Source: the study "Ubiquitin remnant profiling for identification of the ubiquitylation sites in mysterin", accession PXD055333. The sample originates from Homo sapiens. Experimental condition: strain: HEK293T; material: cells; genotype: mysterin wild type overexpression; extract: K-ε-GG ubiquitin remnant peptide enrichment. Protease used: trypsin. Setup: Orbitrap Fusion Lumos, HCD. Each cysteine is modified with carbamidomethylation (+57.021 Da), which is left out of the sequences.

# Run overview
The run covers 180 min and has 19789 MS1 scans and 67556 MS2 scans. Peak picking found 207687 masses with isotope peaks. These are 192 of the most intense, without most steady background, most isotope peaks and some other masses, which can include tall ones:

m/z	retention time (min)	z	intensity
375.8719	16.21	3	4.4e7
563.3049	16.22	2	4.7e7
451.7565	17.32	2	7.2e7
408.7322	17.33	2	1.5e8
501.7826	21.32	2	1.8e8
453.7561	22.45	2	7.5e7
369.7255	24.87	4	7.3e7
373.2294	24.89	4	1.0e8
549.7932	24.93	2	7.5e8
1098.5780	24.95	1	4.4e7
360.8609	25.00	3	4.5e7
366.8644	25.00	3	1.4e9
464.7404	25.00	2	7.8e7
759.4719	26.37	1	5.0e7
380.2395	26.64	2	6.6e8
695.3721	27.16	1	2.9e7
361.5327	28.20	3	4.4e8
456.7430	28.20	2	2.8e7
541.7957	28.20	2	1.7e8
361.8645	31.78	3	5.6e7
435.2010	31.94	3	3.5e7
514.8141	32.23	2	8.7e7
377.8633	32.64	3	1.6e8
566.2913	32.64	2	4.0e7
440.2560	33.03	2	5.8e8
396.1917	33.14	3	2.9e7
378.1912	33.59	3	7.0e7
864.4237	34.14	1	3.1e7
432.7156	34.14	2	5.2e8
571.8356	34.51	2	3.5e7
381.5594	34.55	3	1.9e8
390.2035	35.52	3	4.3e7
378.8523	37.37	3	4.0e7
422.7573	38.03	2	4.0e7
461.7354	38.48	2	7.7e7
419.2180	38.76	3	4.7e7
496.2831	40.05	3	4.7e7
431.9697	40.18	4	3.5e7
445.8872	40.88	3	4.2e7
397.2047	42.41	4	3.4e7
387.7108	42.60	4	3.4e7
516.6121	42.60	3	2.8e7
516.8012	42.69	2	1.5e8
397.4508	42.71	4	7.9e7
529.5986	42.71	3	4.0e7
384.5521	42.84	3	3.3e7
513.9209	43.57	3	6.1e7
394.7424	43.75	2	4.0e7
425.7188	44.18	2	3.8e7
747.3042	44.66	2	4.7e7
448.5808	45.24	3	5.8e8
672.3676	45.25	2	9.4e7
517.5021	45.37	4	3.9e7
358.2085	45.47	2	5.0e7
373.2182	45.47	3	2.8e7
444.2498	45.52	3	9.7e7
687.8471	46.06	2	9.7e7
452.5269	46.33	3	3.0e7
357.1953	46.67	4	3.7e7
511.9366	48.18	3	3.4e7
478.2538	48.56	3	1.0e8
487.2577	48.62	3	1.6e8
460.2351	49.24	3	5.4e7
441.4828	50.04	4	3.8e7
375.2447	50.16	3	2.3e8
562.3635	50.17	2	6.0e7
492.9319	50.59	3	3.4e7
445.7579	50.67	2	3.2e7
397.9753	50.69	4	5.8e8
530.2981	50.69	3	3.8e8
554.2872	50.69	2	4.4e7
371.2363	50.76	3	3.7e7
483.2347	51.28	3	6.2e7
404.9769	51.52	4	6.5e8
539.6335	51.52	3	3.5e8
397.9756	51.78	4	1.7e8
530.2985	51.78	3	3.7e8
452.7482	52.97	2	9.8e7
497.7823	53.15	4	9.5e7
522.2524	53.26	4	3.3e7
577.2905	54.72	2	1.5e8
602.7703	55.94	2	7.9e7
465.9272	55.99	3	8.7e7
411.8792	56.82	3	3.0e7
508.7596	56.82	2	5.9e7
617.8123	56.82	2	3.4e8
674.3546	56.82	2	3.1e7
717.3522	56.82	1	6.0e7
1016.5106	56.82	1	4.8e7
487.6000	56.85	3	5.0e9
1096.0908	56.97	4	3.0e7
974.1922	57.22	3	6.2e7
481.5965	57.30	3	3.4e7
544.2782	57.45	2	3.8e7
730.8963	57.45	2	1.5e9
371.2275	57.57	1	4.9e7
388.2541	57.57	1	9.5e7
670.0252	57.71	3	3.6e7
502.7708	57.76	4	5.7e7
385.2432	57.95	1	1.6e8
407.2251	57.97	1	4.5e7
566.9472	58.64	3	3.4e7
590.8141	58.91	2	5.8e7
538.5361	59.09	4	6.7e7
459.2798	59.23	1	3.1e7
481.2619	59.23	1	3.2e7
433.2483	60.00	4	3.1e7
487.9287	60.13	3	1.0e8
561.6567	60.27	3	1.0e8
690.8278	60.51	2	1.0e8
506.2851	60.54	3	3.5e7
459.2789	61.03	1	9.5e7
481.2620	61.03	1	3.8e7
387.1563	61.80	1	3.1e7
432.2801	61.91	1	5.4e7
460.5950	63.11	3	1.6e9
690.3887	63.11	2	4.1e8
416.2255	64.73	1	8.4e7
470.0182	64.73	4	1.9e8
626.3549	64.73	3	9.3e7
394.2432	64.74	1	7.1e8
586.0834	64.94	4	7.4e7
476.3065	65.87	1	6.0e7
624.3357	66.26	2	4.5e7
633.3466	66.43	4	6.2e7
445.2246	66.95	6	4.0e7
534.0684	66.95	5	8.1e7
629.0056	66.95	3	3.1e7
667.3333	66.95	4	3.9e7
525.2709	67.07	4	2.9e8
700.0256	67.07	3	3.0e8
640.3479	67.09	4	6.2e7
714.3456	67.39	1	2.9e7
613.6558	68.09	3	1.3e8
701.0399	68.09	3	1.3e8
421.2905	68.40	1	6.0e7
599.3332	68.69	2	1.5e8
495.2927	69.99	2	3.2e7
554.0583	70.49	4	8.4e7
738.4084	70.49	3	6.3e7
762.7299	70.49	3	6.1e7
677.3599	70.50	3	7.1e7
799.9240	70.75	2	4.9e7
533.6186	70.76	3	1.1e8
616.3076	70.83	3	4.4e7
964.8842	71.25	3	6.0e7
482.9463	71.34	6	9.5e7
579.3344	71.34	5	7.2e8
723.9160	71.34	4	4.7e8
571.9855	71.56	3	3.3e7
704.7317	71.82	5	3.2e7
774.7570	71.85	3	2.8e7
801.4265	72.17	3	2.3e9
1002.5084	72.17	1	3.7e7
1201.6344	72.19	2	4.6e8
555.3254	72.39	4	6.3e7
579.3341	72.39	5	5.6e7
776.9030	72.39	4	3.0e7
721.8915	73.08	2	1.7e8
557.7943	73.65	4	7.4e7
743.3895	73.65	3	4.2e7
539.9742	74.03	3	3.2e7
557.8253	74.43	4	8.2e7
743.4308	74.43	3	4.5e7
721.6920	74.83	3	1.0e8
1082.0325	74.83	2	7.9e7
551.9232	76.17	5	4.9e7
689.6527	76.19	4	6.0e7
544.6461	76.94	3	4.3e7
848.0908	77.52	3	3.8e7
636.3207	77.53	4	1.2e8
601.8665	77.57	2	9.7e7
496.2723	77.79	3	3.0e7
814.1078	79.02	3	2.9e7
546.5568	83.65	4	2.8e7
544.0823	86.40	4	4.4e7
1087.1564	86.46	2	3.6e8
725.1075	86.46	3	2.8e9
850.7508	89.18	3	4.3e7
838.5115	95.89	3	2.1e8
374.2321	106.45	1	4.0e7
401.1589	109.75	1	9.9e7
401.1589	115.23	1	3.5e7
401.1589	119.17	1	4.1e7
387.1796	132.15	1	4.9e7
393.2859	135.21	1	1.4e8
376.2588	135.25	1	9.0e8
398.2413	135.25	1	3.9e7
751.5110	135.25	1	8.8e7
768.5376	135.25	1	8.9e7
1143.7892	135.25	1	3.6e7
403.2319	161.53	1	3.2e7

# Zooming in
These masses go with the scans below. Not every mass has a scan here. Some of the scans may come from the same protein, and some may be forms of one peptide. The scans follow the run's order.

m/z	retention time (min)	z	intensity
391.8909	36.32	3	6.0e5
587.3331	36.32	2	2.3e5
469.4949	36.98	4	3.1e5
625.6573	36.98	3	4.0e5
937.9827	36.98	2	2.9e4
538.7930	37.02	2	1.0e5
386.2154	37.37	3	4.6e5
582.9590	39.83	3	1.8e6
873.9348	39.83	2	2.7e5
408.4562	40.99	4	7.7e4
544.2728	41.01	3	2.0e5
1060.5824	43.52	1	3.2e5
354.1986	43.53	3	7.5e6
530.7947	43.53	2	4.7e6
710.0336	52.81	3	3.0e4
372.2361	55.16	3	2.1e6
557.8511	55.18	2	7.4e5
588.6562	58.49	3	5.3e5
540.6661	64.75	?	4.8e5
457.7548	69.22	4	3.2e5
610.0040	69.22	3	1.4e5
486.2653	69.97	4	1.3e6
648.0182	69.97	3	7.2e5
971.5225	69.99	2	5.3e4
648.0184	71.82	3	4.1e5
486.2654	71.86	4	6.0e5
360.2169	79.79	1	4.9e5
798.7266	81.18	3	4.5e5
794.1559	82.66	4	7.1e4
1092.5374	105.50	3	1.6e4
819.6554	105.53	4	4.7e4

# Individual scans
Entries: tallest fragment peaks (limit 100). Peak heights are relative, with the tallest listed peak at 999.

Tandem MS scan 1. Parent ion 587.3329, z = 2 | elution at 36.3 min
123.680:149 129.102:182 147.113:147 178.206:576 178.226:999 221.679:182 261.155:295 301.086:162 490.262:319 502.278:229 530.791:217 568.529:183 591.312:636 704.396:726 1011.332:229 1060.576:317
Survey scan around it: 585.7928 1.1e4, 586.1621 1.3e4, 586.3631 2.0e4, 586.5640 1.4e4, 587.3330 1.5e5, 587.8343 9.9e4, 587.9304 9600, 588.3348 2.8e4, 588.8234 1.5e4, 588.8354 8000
Leading candidate: LGGK[+114.0429]LTGTANK
Certainty: very strong
Assigned peaks:
m/z 704.396: y7
m/z 591.312: y6
m/z 490.262: y5
m/z 1060.576: y10
m/z 261.155: y2
m/z 502.278: y9 2+
m/z 530.791: y10 2+
m/z 129.102: y1-H2O
m/z 147.113: y1

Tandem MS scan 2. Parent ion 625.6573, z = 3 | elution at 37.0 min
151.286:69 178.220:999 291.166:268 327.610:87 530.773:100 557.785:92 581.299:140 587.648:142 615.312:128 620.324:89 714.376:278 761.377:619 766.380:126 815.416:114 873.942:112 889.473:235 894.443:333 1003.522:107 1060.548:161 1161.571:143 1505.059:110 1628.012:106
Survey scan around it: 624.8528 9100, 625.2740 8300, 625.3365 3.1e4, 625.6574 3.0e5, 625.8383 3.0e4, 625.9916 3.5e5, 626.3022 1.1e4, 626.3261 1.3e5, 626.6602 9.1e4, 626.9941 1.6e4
Leading candidate: KTAEAGGVTGK[+114.0429]GQDGIGSK
Certainty: strong
Assigned peaks:
m/z 761.377: y8
m/z 714.376: b8
m/z 291.166: y3
m/z 1060.548: y10
m/z 1161.571: y11
m/z 581.299: y11 2+
m/z 615.312: b7
m/z 815.416: b9
m/z 873.942: y18 2+
m/z 1003.522: y9
m/z 530.773: y10 2+
m/z 557.785: b11 2+

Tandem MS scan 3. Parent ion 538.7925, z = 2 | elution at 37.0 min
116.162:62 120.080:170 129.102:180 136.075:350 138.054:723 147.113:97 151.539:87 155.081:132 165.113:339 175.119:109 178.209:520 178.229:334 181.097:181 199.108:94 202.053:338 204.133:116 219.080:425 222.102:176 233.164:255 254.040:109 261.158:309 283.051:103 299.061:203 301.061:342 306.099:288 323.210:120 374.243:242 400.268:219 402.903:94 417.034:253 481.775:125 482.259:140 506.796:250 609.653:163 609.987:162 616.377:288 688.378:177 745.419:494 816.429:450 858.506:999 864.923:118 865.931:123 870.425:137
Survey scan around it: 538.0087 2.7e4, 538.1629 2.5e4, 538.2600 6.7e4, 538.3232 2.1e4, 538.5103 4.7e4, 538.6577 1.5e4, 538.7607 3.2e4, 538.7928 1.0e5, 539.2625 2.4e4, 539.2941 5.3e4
Leading candidate: AM[+15.9949]IEK[+114.0429]LGGK
Certainty: very strong
Assigned peaks:
m/z 858.506: y7
m/z 745.419: y6
m/z 816.429: b6
m/z 219.080: b2
m/z 261.158: y3
m/z 616.377: y5
m/z 506.796: p-CH4SO 2+
m/z 374.243: y4
m/z 129.102: y1-H2O
m/z 155.081: b2-CH4SO
m/z 204.133: y2
m/z 147.113: y1

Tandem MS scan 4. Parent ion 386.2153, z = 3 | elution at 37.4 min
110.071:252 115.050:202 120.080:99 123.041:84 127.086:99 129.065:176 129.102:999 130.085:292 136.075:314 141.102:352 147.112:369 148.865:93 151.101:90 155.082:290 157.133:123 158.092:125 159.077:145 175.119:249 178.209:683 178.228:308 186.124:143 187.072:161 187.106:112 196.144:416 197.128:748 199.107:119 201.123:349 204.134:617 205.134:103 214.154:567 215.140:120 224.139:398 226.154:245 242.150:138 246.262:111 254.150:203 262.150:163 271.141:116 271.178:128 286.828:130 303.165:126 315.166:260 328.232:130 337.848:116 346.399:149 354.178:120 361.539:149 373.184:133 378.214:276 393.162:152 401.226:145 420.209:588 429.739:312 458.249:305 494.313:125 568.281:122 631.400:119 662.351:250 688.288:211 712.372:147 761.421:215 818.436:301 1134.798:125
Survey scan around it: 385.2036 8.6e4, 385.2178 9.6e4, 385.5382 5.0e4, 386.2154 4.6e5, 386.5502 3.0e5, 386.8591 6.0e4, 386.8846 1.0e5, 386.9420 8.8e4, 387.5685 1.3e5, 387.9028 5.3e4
Leading candidate: QLPGVK[+114.0429]SEGK
Certainty: very strong
Assigned peaks:
m/z 129.102: y1-H2O
m/z 204.134: y2
m/z 420.209: y4
m/z 214.154: a2
m/z 224.139: b2-H2O
m/z 147.112: y1
m/z 458.249: y8 2+
m/z 818.436: y7
m/z 130.085: y1-NH3
m/z 378.214: b4-H2O
m/z 315.166: y3-H2O
m/z 662.351: y5
m/z 761.421: y6
m/z 254.150: internal-PGV
m/z 186.124: y2-H2O
m/z 242.150: b2
m/z 187.106: y2-NH3

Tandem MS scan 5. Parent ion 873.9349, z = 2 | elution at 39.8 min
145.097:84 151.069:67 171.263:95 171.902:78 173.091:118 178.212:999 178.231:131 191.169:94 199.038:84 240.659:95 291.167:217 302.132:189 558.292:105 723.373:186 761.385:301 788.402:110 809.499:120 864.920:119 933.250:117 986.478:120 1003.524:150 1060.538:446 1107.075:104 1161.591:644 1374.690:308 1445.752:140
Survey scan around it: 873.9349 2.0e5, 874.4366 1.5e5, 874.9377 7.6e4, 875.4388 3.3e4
Compared with scan 2, this peptide measures about 128.09 Da lighter. Shared peaks include that scan's y3, y8, y9, y10 and y11.
Leading candidate: TAEAGGVTGK[+114.0429]GQDGIGSK
Certainty: strong
Assigned peaks:
m/z 1161.591: y11
m/z 1060.538: y10
m/z 1374.690: y14
m/z 761.385: y8
m/z 291.167: y3
m/z 302.132: b3
m/z 723.373: y15 2+
m/z 1003.524: y9
m/z 1445.752: y15
m/z 986.478: b10
m/z 864.920: p-H2O 2+
m/z 173.091: b2
m/z 558.292: y6-H2O
m/z 145.097: a2

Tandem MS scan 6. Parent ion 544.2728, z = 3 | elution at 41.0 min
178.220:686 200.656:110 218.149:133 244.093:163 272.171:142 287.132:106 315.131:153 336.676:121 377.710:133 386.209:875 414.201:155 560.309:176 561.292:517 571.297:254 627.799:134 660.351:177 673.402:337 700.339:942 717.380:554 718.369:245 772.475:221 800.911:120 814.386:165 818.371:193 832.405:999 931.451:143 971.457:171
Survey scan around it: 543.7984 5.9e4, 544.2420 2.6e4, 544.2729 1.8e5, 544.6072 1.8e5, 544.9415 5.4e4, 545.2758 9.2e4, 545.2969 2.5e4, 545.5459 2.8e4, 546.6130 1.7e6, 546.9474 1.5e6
Leading candidate: RK[+114.0429]GDEVDGVDEVAK
Certainty: very strong
Assigned peaks:
m/z 832.405: y8
m/z 700.339: b5
m/z 717.380: y7
m/z 561.292: y5
m/z 571.297: b4
m/z 660.351: y6
m/z 971.457: b8
m/z 218.149: y2

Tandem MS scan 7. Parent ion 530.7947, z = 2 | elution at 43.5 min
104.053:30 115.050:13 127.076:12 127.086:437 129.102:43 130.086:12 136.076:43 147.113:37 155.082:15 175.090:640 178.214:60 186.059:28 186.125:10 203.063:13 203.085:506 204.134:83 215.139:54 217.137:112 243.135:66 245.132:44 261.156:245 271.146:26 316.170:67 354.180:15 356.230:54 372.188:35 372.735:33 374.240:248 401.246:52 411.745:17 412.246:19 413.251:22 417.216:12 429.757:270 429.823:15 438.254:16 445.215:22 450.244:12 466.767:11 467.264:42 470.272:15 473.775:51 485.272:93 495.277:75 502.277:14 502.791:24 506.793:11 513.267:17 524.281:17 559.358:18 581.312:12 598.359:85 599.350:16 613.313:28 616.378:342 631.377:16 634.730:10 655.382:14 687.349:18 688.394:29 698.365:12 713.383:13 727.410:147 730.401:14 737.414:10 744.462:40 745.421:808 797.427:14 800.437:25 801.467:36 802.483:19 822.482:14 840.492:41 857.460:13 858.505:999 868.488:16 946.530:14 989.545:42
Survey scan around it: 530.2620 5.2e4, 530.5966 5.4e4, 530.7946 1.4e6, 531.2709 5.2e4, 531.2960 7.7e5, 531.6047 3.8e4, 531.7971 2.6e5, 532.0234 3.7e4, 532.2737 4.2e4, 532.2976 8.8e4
Against scan 3, this peptide measures about 16.00 Da lighter. The peaks in common include scan 3's y1, y2, y3, y4, y5, y6 and y7. Moved by the same mass: scan 3's b2 to 203.085, b6 to 800.437.
Leading candidate: AMIEK[+114.0429]LGGK
Certainty: very strong
Assigned peaks:
m/z 858.505: y7
m/z 745.421: y6
m/z 175.090: a2
m/z 203.085: b2
m/z 616.378: y5
m/z 429.757: y7 2+
m/z 374.240: y4
m/z 261.156: y3
m/z 727.410: y6-H2O
m/z 217.137: internal-MI-CO
m/z 485.272: internal-IEK[+114.0429]
m/z 598.359: internal-IEK[+114.0429]L
m/z 204.134: y2
m/z 495.277: y8 2+
m/z 316.170: b3
m/z 243.135: internal-IE
m/z 356.230: y4-H2O
m/z 215.139: internal-IE-CO
m/z 245.132: internal-MI
m/z 129.102: y1-H2O
m/z 467.264: internal-IEK[+114.0429]-H2O
m/z 989.545: y8
m/z 840.492: y7-H2O
m/z 147.113: y1
m/z 372.188: internal-EK[+114.0429]
m/z 104.053: immonium M
m/z 800.437: b6
m/z 445.215: b4
m/z 413.251: internal-K[+114.0429]LG
m/z 687.349: b5
m/z 599.350: y5-NH3
m/z 354.180: internal-EK[+114.0429]-H2O
m/z 470.272: internal-K[+114.0429]LGG
m/z 115.050: internal-GG
m/z 857.460: b7
m/z 130.086: y1-NH3
m/z 417.216: a4
m/z 186.125: y2-H2O

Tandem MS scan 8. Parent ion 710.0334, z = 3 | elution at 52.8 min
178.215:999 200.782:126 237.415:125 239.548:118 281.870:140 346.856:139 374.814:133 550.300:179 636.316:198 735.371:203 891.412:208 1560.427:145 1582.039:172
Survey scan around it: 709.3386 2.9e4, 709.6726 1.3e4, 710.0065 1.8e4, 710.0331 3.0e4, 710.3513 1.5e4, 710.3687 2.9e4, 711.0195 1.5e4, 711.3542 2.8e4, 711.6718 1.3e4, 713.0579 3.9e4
Leading candidate: K[+114.0429]GVKIDKTDYMVGSYGPR
Certainty: very weak
Competing matches: KGVKIDK[+114.0429]TDYMVGSYGPR - very weak; KGVK[+114.0429]IDKTDYMVGSYGPR - very weak
The site of the modification is ambiguous.
Assigned peaks under the best match:
m/z 735.371: y7
m/z 636.316: y6
m/z 550.300: b9 2+

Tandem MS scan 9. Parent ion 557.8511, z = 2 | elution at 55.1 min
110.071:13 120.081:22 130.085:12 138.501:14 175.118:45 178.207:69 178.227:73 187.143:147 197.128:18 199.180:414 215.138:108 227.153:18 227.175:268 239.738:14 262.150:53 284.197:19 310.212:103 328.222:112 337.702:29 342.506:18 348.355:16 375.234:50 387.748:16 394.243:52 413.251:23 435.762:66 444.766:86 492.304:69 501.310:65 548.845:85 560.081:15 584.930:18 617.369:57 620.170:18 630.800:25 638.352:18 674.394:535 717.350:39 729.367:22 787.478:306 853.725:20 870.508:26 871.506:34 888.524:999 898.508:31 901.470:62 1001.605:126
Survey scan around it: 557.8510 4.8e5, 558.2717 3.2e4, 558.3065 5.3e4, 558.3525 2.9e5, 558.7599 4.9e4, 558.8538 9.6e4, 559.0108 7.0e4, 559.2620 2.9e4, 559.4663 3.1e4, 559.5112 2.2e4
Leading candidate: ILTLGK[+114.0429]LSR
Certainty: very strong
Assigned peaks:
m/z 888.524: y7
m/z 674.394: y5
m/z 199.180: a2
m/z 787.478: y6
m/z 227.175: b2
m/z 187.143: internal-LT-CO
m/z 1001.605: y8
m/z 328.222: b3
m/z 215.138: internal-LT
m/z 310.212: b3-H2O
m/z 444.766: y7 2+
m/z 548.845: p-H2O 2+
m/z 492.304: y8-H2O 2+
m/z 435.762: y7-H2O 2+
m/z 501.310: y8 2+
m/z 617.369: y4
m/z 262.150: y2
m/z 394.243: y6 2+
m/z 375.234: y3
m/z 175.118: y1
m/z 871.506: y7-NH3
m/z 337.702: y5 2+
m/z 870.508: y7-H2O
m/z 413.251: internal-LGK[+114.0429]
m/z 197.128: internal-LT-H2O

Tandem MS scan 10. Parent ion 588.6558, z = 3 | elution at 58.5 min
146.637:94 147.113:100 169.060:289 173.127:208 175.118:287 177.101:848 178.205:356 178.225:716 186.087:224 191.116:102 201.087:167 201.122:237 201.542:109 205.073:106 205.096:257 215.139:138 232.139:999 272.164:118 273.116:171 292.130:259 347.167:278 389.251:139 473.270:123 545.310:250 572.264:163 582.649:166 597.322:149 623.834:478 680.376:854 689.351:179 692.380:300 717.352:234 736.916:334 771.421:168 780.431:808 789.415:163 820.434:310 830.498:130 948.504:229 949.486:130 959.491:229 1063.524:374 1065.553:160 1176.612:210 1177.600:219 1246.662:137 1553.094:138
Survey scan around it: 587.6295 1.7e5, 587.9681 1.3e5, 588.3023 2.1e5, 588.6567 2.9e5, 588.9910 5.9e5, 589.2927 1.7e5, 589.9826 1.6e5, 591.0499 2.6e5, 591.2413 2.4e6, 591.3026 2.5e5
Leading candidate: GFSLLATEDKEALK[+114.0429]K
Certainty: moderate
Competing matches: GFSLLATEDKEALKK[+114.0429] - very weak
The site of the modification is ambiguous.
Assigned peaks under the best match:
m/z 680.376: y11 2+
m/z 177.101: a2
m/z 780.431: y13 2+
m/z 623.834: y10 2+
m/z 736.916: y12 2+
m/z 292.130: b3
m/z 205.096: b2
m/z 771.421: y13-H2O 2+
m/z 582.649: p-H2O 3+
m/z 389.251: y2
m/z 1246.662: y10
m/z 830.498: y6
m/z 473.270: y7 2+
m/z 147.113: y1

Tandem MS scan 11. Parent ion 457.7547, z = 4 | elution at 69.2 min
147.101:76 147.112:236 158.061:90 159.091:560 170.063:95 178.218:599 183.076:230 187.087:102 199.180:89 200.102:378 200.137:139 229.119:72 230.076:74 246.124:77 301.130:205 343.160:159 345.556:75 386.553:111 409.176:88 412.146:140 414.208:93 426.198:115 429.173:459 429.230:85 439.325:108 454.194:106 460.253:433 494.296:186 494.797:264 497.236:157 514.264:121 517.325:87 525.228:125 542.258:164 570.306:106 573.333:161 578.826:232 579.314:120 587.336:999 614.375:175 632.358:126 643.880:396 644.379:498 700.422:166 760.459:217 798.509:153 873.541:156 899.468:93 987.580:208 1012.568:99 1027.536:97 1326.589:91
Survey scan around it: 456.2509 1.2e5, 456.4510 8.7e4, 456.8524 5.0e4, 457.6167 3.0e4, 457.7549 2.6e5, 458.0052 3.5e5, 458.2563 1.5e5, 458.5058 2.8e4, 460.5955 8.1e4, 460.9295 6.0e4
Leading candidate: AQNDLIWNIKDELKK
Certainty: very strong
Assigned peaks:
m/z 587.336: y9 2+
m/z 159.091: immonium W
m/z 644.379: y10 2+ iso1
m/z 429.173: b4
m/z 643.880: y10 2+
m/z 200.102: b2
m/z 147.112: y1
m/z 578.826: y9-NH3 2+
m/z 183.076: b2-NH3
m/z 760.459: y6
m/z 987.580: y8
m/z 301.130: internal-WN
m/z 494.296: y8 2+
m/z 700.422: y11 2+
m/z 542.258: b5
m/z 343.160: internal-NDL
m/z 873.541: y7
m/z 412.146: b4-NH3
m/z 632.358: y5
m/z 525.228: b5-NH3
m/z 514.264: a5
m/z 517.325: y4
m/z 230.076: internal-ND
m/z 229.119: internal-DL

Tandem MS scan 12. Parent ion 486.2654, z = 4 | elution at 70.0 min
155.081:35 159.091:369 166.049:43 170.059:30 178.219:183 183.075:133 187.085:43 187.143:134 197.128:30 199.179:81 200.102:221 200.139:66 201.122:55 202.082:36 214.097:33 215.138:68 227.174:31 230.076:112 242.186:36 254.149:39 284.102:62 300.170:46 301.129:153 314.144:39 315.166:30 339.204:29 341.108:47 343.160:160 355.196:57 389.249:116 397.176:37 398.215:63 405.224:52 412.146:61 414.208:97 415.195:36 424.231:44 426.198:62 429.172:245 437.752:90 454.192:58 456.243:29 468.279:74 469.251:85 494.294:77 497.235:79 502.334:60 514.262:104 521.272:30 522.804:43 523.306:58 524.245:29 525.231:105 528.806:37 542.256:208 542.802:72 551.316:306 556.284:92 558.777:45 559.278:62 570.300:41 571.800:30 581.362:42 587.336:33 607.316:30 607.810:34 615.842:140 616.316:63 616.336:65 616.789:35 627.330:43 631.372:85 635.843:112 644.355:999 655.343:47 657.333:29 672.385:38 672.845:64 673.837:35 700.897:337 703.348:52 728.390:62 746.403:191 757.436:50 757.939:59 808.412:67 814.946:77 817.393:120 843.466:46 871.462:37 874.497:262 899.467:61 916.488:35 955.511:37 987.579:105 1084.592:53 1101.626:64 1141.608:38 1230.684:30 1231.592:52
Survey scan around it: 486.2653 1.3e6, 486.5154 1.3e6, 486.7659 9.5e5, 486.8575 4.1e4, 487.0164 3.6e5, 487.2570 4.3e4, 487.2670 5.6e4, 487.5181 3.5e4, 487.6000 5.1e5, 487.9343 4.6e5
Relative to scan 11, this peptide measures about 114.04 Da heavier. Recurring here: that scan's b2, b4 and b5. Moved by the same mass: that scan's y4 to 631.372, y5 to 746.403, y6 to 874.497, y7 to 987.579, y8 to 1101.626.
Leading candidate: AQNDLIWNIKDELK[+114.0429]K
Certainty: strong
Assigned peaks:
m/z 644.355: y9 2+
m/z 159.091: immonium W
m/z 700.897: y10 2+
m/z 551.316: y8 2+
m/z 874.497: y6
m/z 429.172: b4
m/z 200.102: b2
m/z 542.256: b5
m/z 746.403: y5
m/z 343.160: internal-NDL
m/z 301.129: internal-WN
m/z 183.075: b2-NH3
m/z 389.249: y2
m/z 635.843: y9-NH3 2+
m/z 230.076: internal-ND
m/z 525.231: b5-NH3
m/z 987.579: y7
m/z 514.262: a5
m/z 437.752: y6 2+
m/z 631.372: y4
m/z 199.179: internal-LI-CO
m/z 814.946: y12 2+
m/z 494.294: y7 2+
m/z 542.802: y8-NH3 2+
m/z 1101.626: y8
m/z 728.390: y5-H2O
m/z 412.146: b4-NH3
m/z 502.334: y3
m/z 757.939: y11 2+ iso1
m/z 1084.592: y8-NH3
m/z 757.436: y11 2+
m/z 655.343: b6
m/z 300.170: internal-IW
m/z 314.144: b3
m/z 202.082: internal-ND-CO
m/z 242.186: internal-IK
m/z 227.174: internal-LI
m/z 524.245: b5-H2O
m/z 456.243: internal-NDLI

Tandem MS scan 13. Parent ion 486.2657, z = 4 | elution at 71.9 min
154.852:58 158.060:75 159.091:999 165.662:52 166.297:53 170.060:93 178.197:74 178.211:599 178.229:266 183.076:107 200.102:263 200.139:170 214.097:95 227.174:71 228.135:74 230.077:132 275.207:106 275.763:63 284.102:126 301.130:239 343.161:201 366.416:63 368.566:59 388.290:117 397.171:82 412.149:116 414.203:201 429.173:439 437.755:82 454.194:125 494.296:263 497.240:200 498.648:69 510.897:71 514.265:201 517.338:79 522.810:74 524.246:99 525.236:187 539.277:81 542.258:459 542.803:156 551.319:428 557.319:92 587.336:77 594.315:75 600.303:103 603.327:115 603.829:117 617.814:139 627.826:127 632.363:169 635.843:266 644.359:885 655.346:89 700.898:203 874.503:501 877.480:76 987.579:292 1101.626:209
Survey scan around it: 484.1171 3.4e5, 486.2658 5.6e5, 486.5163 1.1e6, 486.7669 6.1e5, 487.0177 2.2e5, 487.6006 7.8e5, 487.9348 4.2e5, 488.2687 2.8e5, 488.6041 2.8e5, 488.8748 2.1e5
Same precursor as scan 12, but 2 min later. A modification may sit on another residue here, which would move the fragments between the two sites. Shared peaks include that scan's y6, y6 2+, y7, y7 2+, y8, y8 2+, y9 2+ and y10 2+.
Leading candidate: AQNDLIWNIK[+114.0429]DELKK
Certainty: very strong
Assigned peaks:
m/z 159.091: immonium W
m/z 644.359: y9 2+
m/z 874.503: y6
m/z 542.258: b5
m/z 429.173: b4
m/z 551.319: y8 2+
m/z 987.579: y7
m/z 635.843: y9-NH3 2+
m/z 200.102: b2
m/z 494.296: y7 2+
m/z 301.130: internal-WN
m/z 1101.626: y8
m/z 700.898: y10 2+
m/z 514.265: a5
m/z 343.161: internal-NDL
m/z 525.236: b5-NH3
m/z 200.139: internal-NI-CO
m/z 632.363: y5
m/z 542.803: y8-NH3 2+
m/z 230.077: internal-ND
m/z 388.290: y3
m/z 412.149: b4-NH3
m/z 183.076: b2-NH3
m/z 275.207: y2
m/z 600.303: internal-IK[+114.0429]DE
m/z 524.246: b5-H2O
m/z 655.346: b6
m/z 437.755: y6 2+
m/z 517.338: y4
m/z 228.135: internal-NI
m/z 227.174: internal-LI

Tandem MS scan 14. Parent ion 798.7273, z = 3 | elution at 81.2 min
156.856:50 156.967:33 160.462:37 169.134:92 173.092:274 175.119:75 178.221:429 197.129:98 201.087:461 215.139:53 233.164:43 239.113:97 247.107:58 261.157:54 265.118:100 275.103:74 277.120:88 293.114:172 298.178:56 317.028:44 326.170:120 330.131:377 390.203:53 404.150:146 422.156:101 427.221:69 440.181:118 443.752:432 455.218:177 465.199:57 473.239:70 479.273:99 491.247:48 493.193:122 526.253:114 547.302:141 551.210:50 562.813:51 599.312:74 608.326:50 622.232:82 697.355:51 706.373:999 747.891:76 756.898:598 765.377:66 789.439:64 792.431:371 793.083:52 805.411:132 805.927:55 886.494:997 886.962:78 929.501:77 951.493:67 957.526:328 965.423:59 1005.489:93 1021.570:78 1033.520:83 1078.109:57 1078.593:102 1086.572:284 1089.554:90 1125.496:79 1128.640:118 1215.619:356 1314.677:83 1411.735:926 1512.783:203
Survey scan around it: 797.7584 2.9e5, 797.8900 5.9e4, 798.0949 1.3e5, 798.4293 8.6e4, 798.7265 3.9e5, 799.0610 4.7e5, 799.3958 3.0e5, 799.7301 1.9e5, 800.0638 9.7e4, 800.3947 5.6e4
Leading candidate: AEEYEFLTPVEEAPK[+114.0429]GMLAR
Certainty: very strong
Assigned peaks:
m/z 706.373: y12 2+
m/z 886.494: y7
m/z 1411.735: y12
m/z 756.898: y13 2+
m/z 201.087: b2
m/z 443.752: y7 2+
m/z 330.131: b3
m/z 1215.619: y10
m/z 957.526: y8
m/z 1086.572: y9
m/z 173.092: a2
m/z 1512.783: y13
m/z 293.114: internal-EY
m/z 547.302: y5
m/z 493.193: b4
m/z 326.170: internal-PVE
m/z 440.181: internal-YEF
m/z 526.253: internal-PVEEA
m/z 422.156: internal-EEY
m/z 265.118: internal-EY-CO
m/z 479.273: y8 2+
m/z 197.129: internal-PV
m/z 169.134: internal-PV-CO
m/z 277.120: internal-EF
m/z 1314.677: y11
m/z 622.232: b5
m/z 886.962: y15 2+
m/z 747.891: y13-H2O 2+
m/z 175.119: y1
m/z 275.103: internal-EY-H2O
m/z 599.312: y10-H2O 2+
m/z 427.221: internal-TPVE
m/z 951.493: y16 2+
m/z 789.439: y6
m/z 965.423: b8-H2O
m/z 465.199: a4
m/z 298.178: internal-TPV
m/z 261.157: internal-FL
m/z 215.139: internal-LT
m/z 390.203: internal-EFL
m/z 491.247: internal-EFLT
m/z 233.164: internal-FL-CO

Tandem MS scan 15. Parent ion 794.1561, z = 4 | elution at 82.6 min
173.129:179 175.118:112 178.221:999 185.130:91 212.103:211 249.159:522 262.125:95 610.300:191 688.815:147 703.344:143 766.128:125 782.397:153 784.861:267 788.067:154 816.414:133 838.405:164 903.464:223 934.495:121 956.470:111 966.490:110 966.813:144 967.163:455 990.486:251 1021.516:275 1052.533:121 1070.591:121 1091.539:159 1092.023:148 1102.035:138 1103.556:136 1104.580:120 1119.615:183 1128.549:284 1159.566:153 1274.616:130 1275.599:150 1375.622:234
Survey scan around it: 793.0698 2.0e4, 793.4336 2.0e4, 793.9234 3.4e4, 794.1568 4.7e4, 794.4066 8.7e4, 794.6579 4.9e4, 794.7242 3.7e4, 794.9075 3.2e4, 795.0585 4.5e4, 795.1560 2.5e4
Leading candidate: K[+114.0429]AHSYHQPRSPGPDYSLRLENVPAPSR
Certainty: weak
Assigned peaks:
m/z 610.300: b9 2+
m/z 838.405: b6
m/z 1274.616: b21 2+
m/z 934.495: y17 2+
m/z 1104.580: y20 2+
m/z 175.118: y1

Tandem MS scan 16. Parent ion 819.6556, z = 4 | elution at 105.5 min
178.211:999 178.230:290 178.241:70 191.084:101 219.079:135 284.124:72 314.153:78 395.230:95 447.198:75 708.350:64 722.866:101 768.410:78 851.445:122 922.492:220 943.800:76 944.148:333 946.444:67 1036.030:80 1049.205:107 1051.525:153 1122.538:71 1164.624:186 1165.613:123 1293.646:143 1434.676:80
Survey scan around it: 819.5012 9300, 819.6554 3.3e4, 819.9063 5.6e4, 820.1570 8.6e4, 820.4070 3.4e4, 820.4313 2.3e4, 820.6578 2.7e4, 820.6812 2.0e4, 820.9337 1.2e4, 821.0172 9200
Leading candidate: MSLDPADLTHDTTGLTAK[+114.0429]ELEALDEVFTK
Certainty: strong
Assigned peaks:
m/z 922.492: y8
m/z 1164.624: y10
m/z 1051.525: y9
m/z 1293.646: y11
m/z 219.079: b2
m/z 851.445: y7
m/z 191.084: a2
m/z 395.230: y3
m/z 314.153: b3-H2O
m/z 768.410: y12 2+
m/z 943.800: y25 3+
m/z 447.198: b4
m/z 284.124: internal-DPA

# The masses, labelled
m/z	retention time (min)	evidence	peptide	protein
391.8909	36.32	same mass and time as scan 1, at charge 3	LGGK[+114.0429]LTGTANK	PARP1
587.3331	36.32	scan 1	LGGK[+114.0429]LTGTANK	PARP1
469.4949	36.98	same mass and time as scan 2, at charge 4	KTAEAGGVTGK[+114.0429]GQDGIGSK	PARP1
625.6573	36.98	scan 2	KTAEAGGVTGK[+114.0429]GQDGIGSK	PARP1
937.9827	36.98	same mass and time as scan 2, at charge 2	KTAEAGGVTGK[+114.0429]GQDGIGSK	PARP1
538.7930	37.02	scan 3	AM[+15.9949]IEK[+114.0429]LGGK	PARP1
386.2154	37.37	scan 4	QLPGVK[+114.0429]SEGK	PARP1
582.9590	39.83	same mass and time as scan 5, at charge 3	TAEAGGVTGK[+114.0429]GQDGIGSK	PARP1
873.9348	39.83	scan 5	TAEAGGVTGK[+114.0429]GQDGIGSK	PARP1
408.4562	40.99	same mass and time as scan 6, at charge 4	RK[+114.0429]GDEVDGVDEVAK	PARP1
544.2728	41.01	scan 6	RK[+114.0429]GDEVDGVDEVAK	PARP1
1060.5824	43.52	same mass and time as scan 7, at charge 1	AMIEK[+114.0429]LGGK	PARP1
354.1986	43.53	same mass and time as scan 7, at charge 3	AMIEK[+114.0429]LGGK	PARP1
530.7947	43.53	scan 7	AMIEK[+114.0429]LGGK	PARP1
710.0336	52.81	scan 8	K[+114.0429]GVKIDKTDYMVGSYGPR (only a guess)	ARHGDIA, if the peptide is right
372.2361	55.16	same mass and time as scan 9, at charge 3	ILTLGK[+114.0429]LSR	PARP1
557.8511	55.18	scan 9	ILTLGK[+114.0429]LSR	PARP1
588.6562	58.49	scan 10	GFSLLATEDKEALK[+114.0429]K (site uncertain)	PARP1
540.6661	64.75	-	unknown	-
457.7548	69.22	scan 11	AQNDLIWNIKDELKK	PARP1
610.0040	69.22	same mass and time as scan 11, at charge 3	AQNDLIWNIKDELKK	PARP1
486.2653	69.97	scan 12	AQNDLIWNIKDELK[+114.0429]K	PARP1
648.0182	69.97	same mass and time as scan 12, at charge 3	AQNDLIWNIKDELK[+114.0429]K	PARP1
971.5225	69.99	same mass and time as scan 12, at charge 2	AQNDLIWNIKDELK[+114.0429]K	PARP1
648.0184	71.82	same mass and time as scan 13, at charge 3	AQNDLIWNIK[+114.0429]DELKK	PARP1
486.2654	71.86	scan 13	AQNDLIWNIK[+114.0429]DELKK	PARP1
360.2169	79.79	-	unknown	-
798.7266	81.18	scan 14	AEEYEFLTPVEEAPK[+114.0429]GMLAR	ARHGDIA
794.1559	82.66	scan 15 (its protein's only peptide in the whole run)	K[+114.0429]AHSYHQPRSPGPDYSLRLENVPAPSR (only a guess)	GFI1, if the peptide is right (rests on one peptide)
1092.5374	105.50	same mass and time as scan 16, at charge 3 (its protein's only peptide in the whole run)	MSLDPADLTHDTTGLTAK[+114.0429]ELEALDEVFTK	NENF (rests on one peptide)
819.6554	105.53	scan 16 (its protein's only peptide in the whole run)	MSLDPADLTHDTTGLTAK[+114.0429]ELEALDEVFTK	NENF (rests on one peptide)

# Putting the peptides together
- Scans 1, 2, 3, 4, 5, 6, 7, 9, 10, 11, 12 and 13: 9 peptides of Poly [ADP-ribose] polymerase 1 (PARP1, P09874). These scans cover residues 87-105, 183-221, 240-254, 395-403 and 410-425 of its 1014 residues.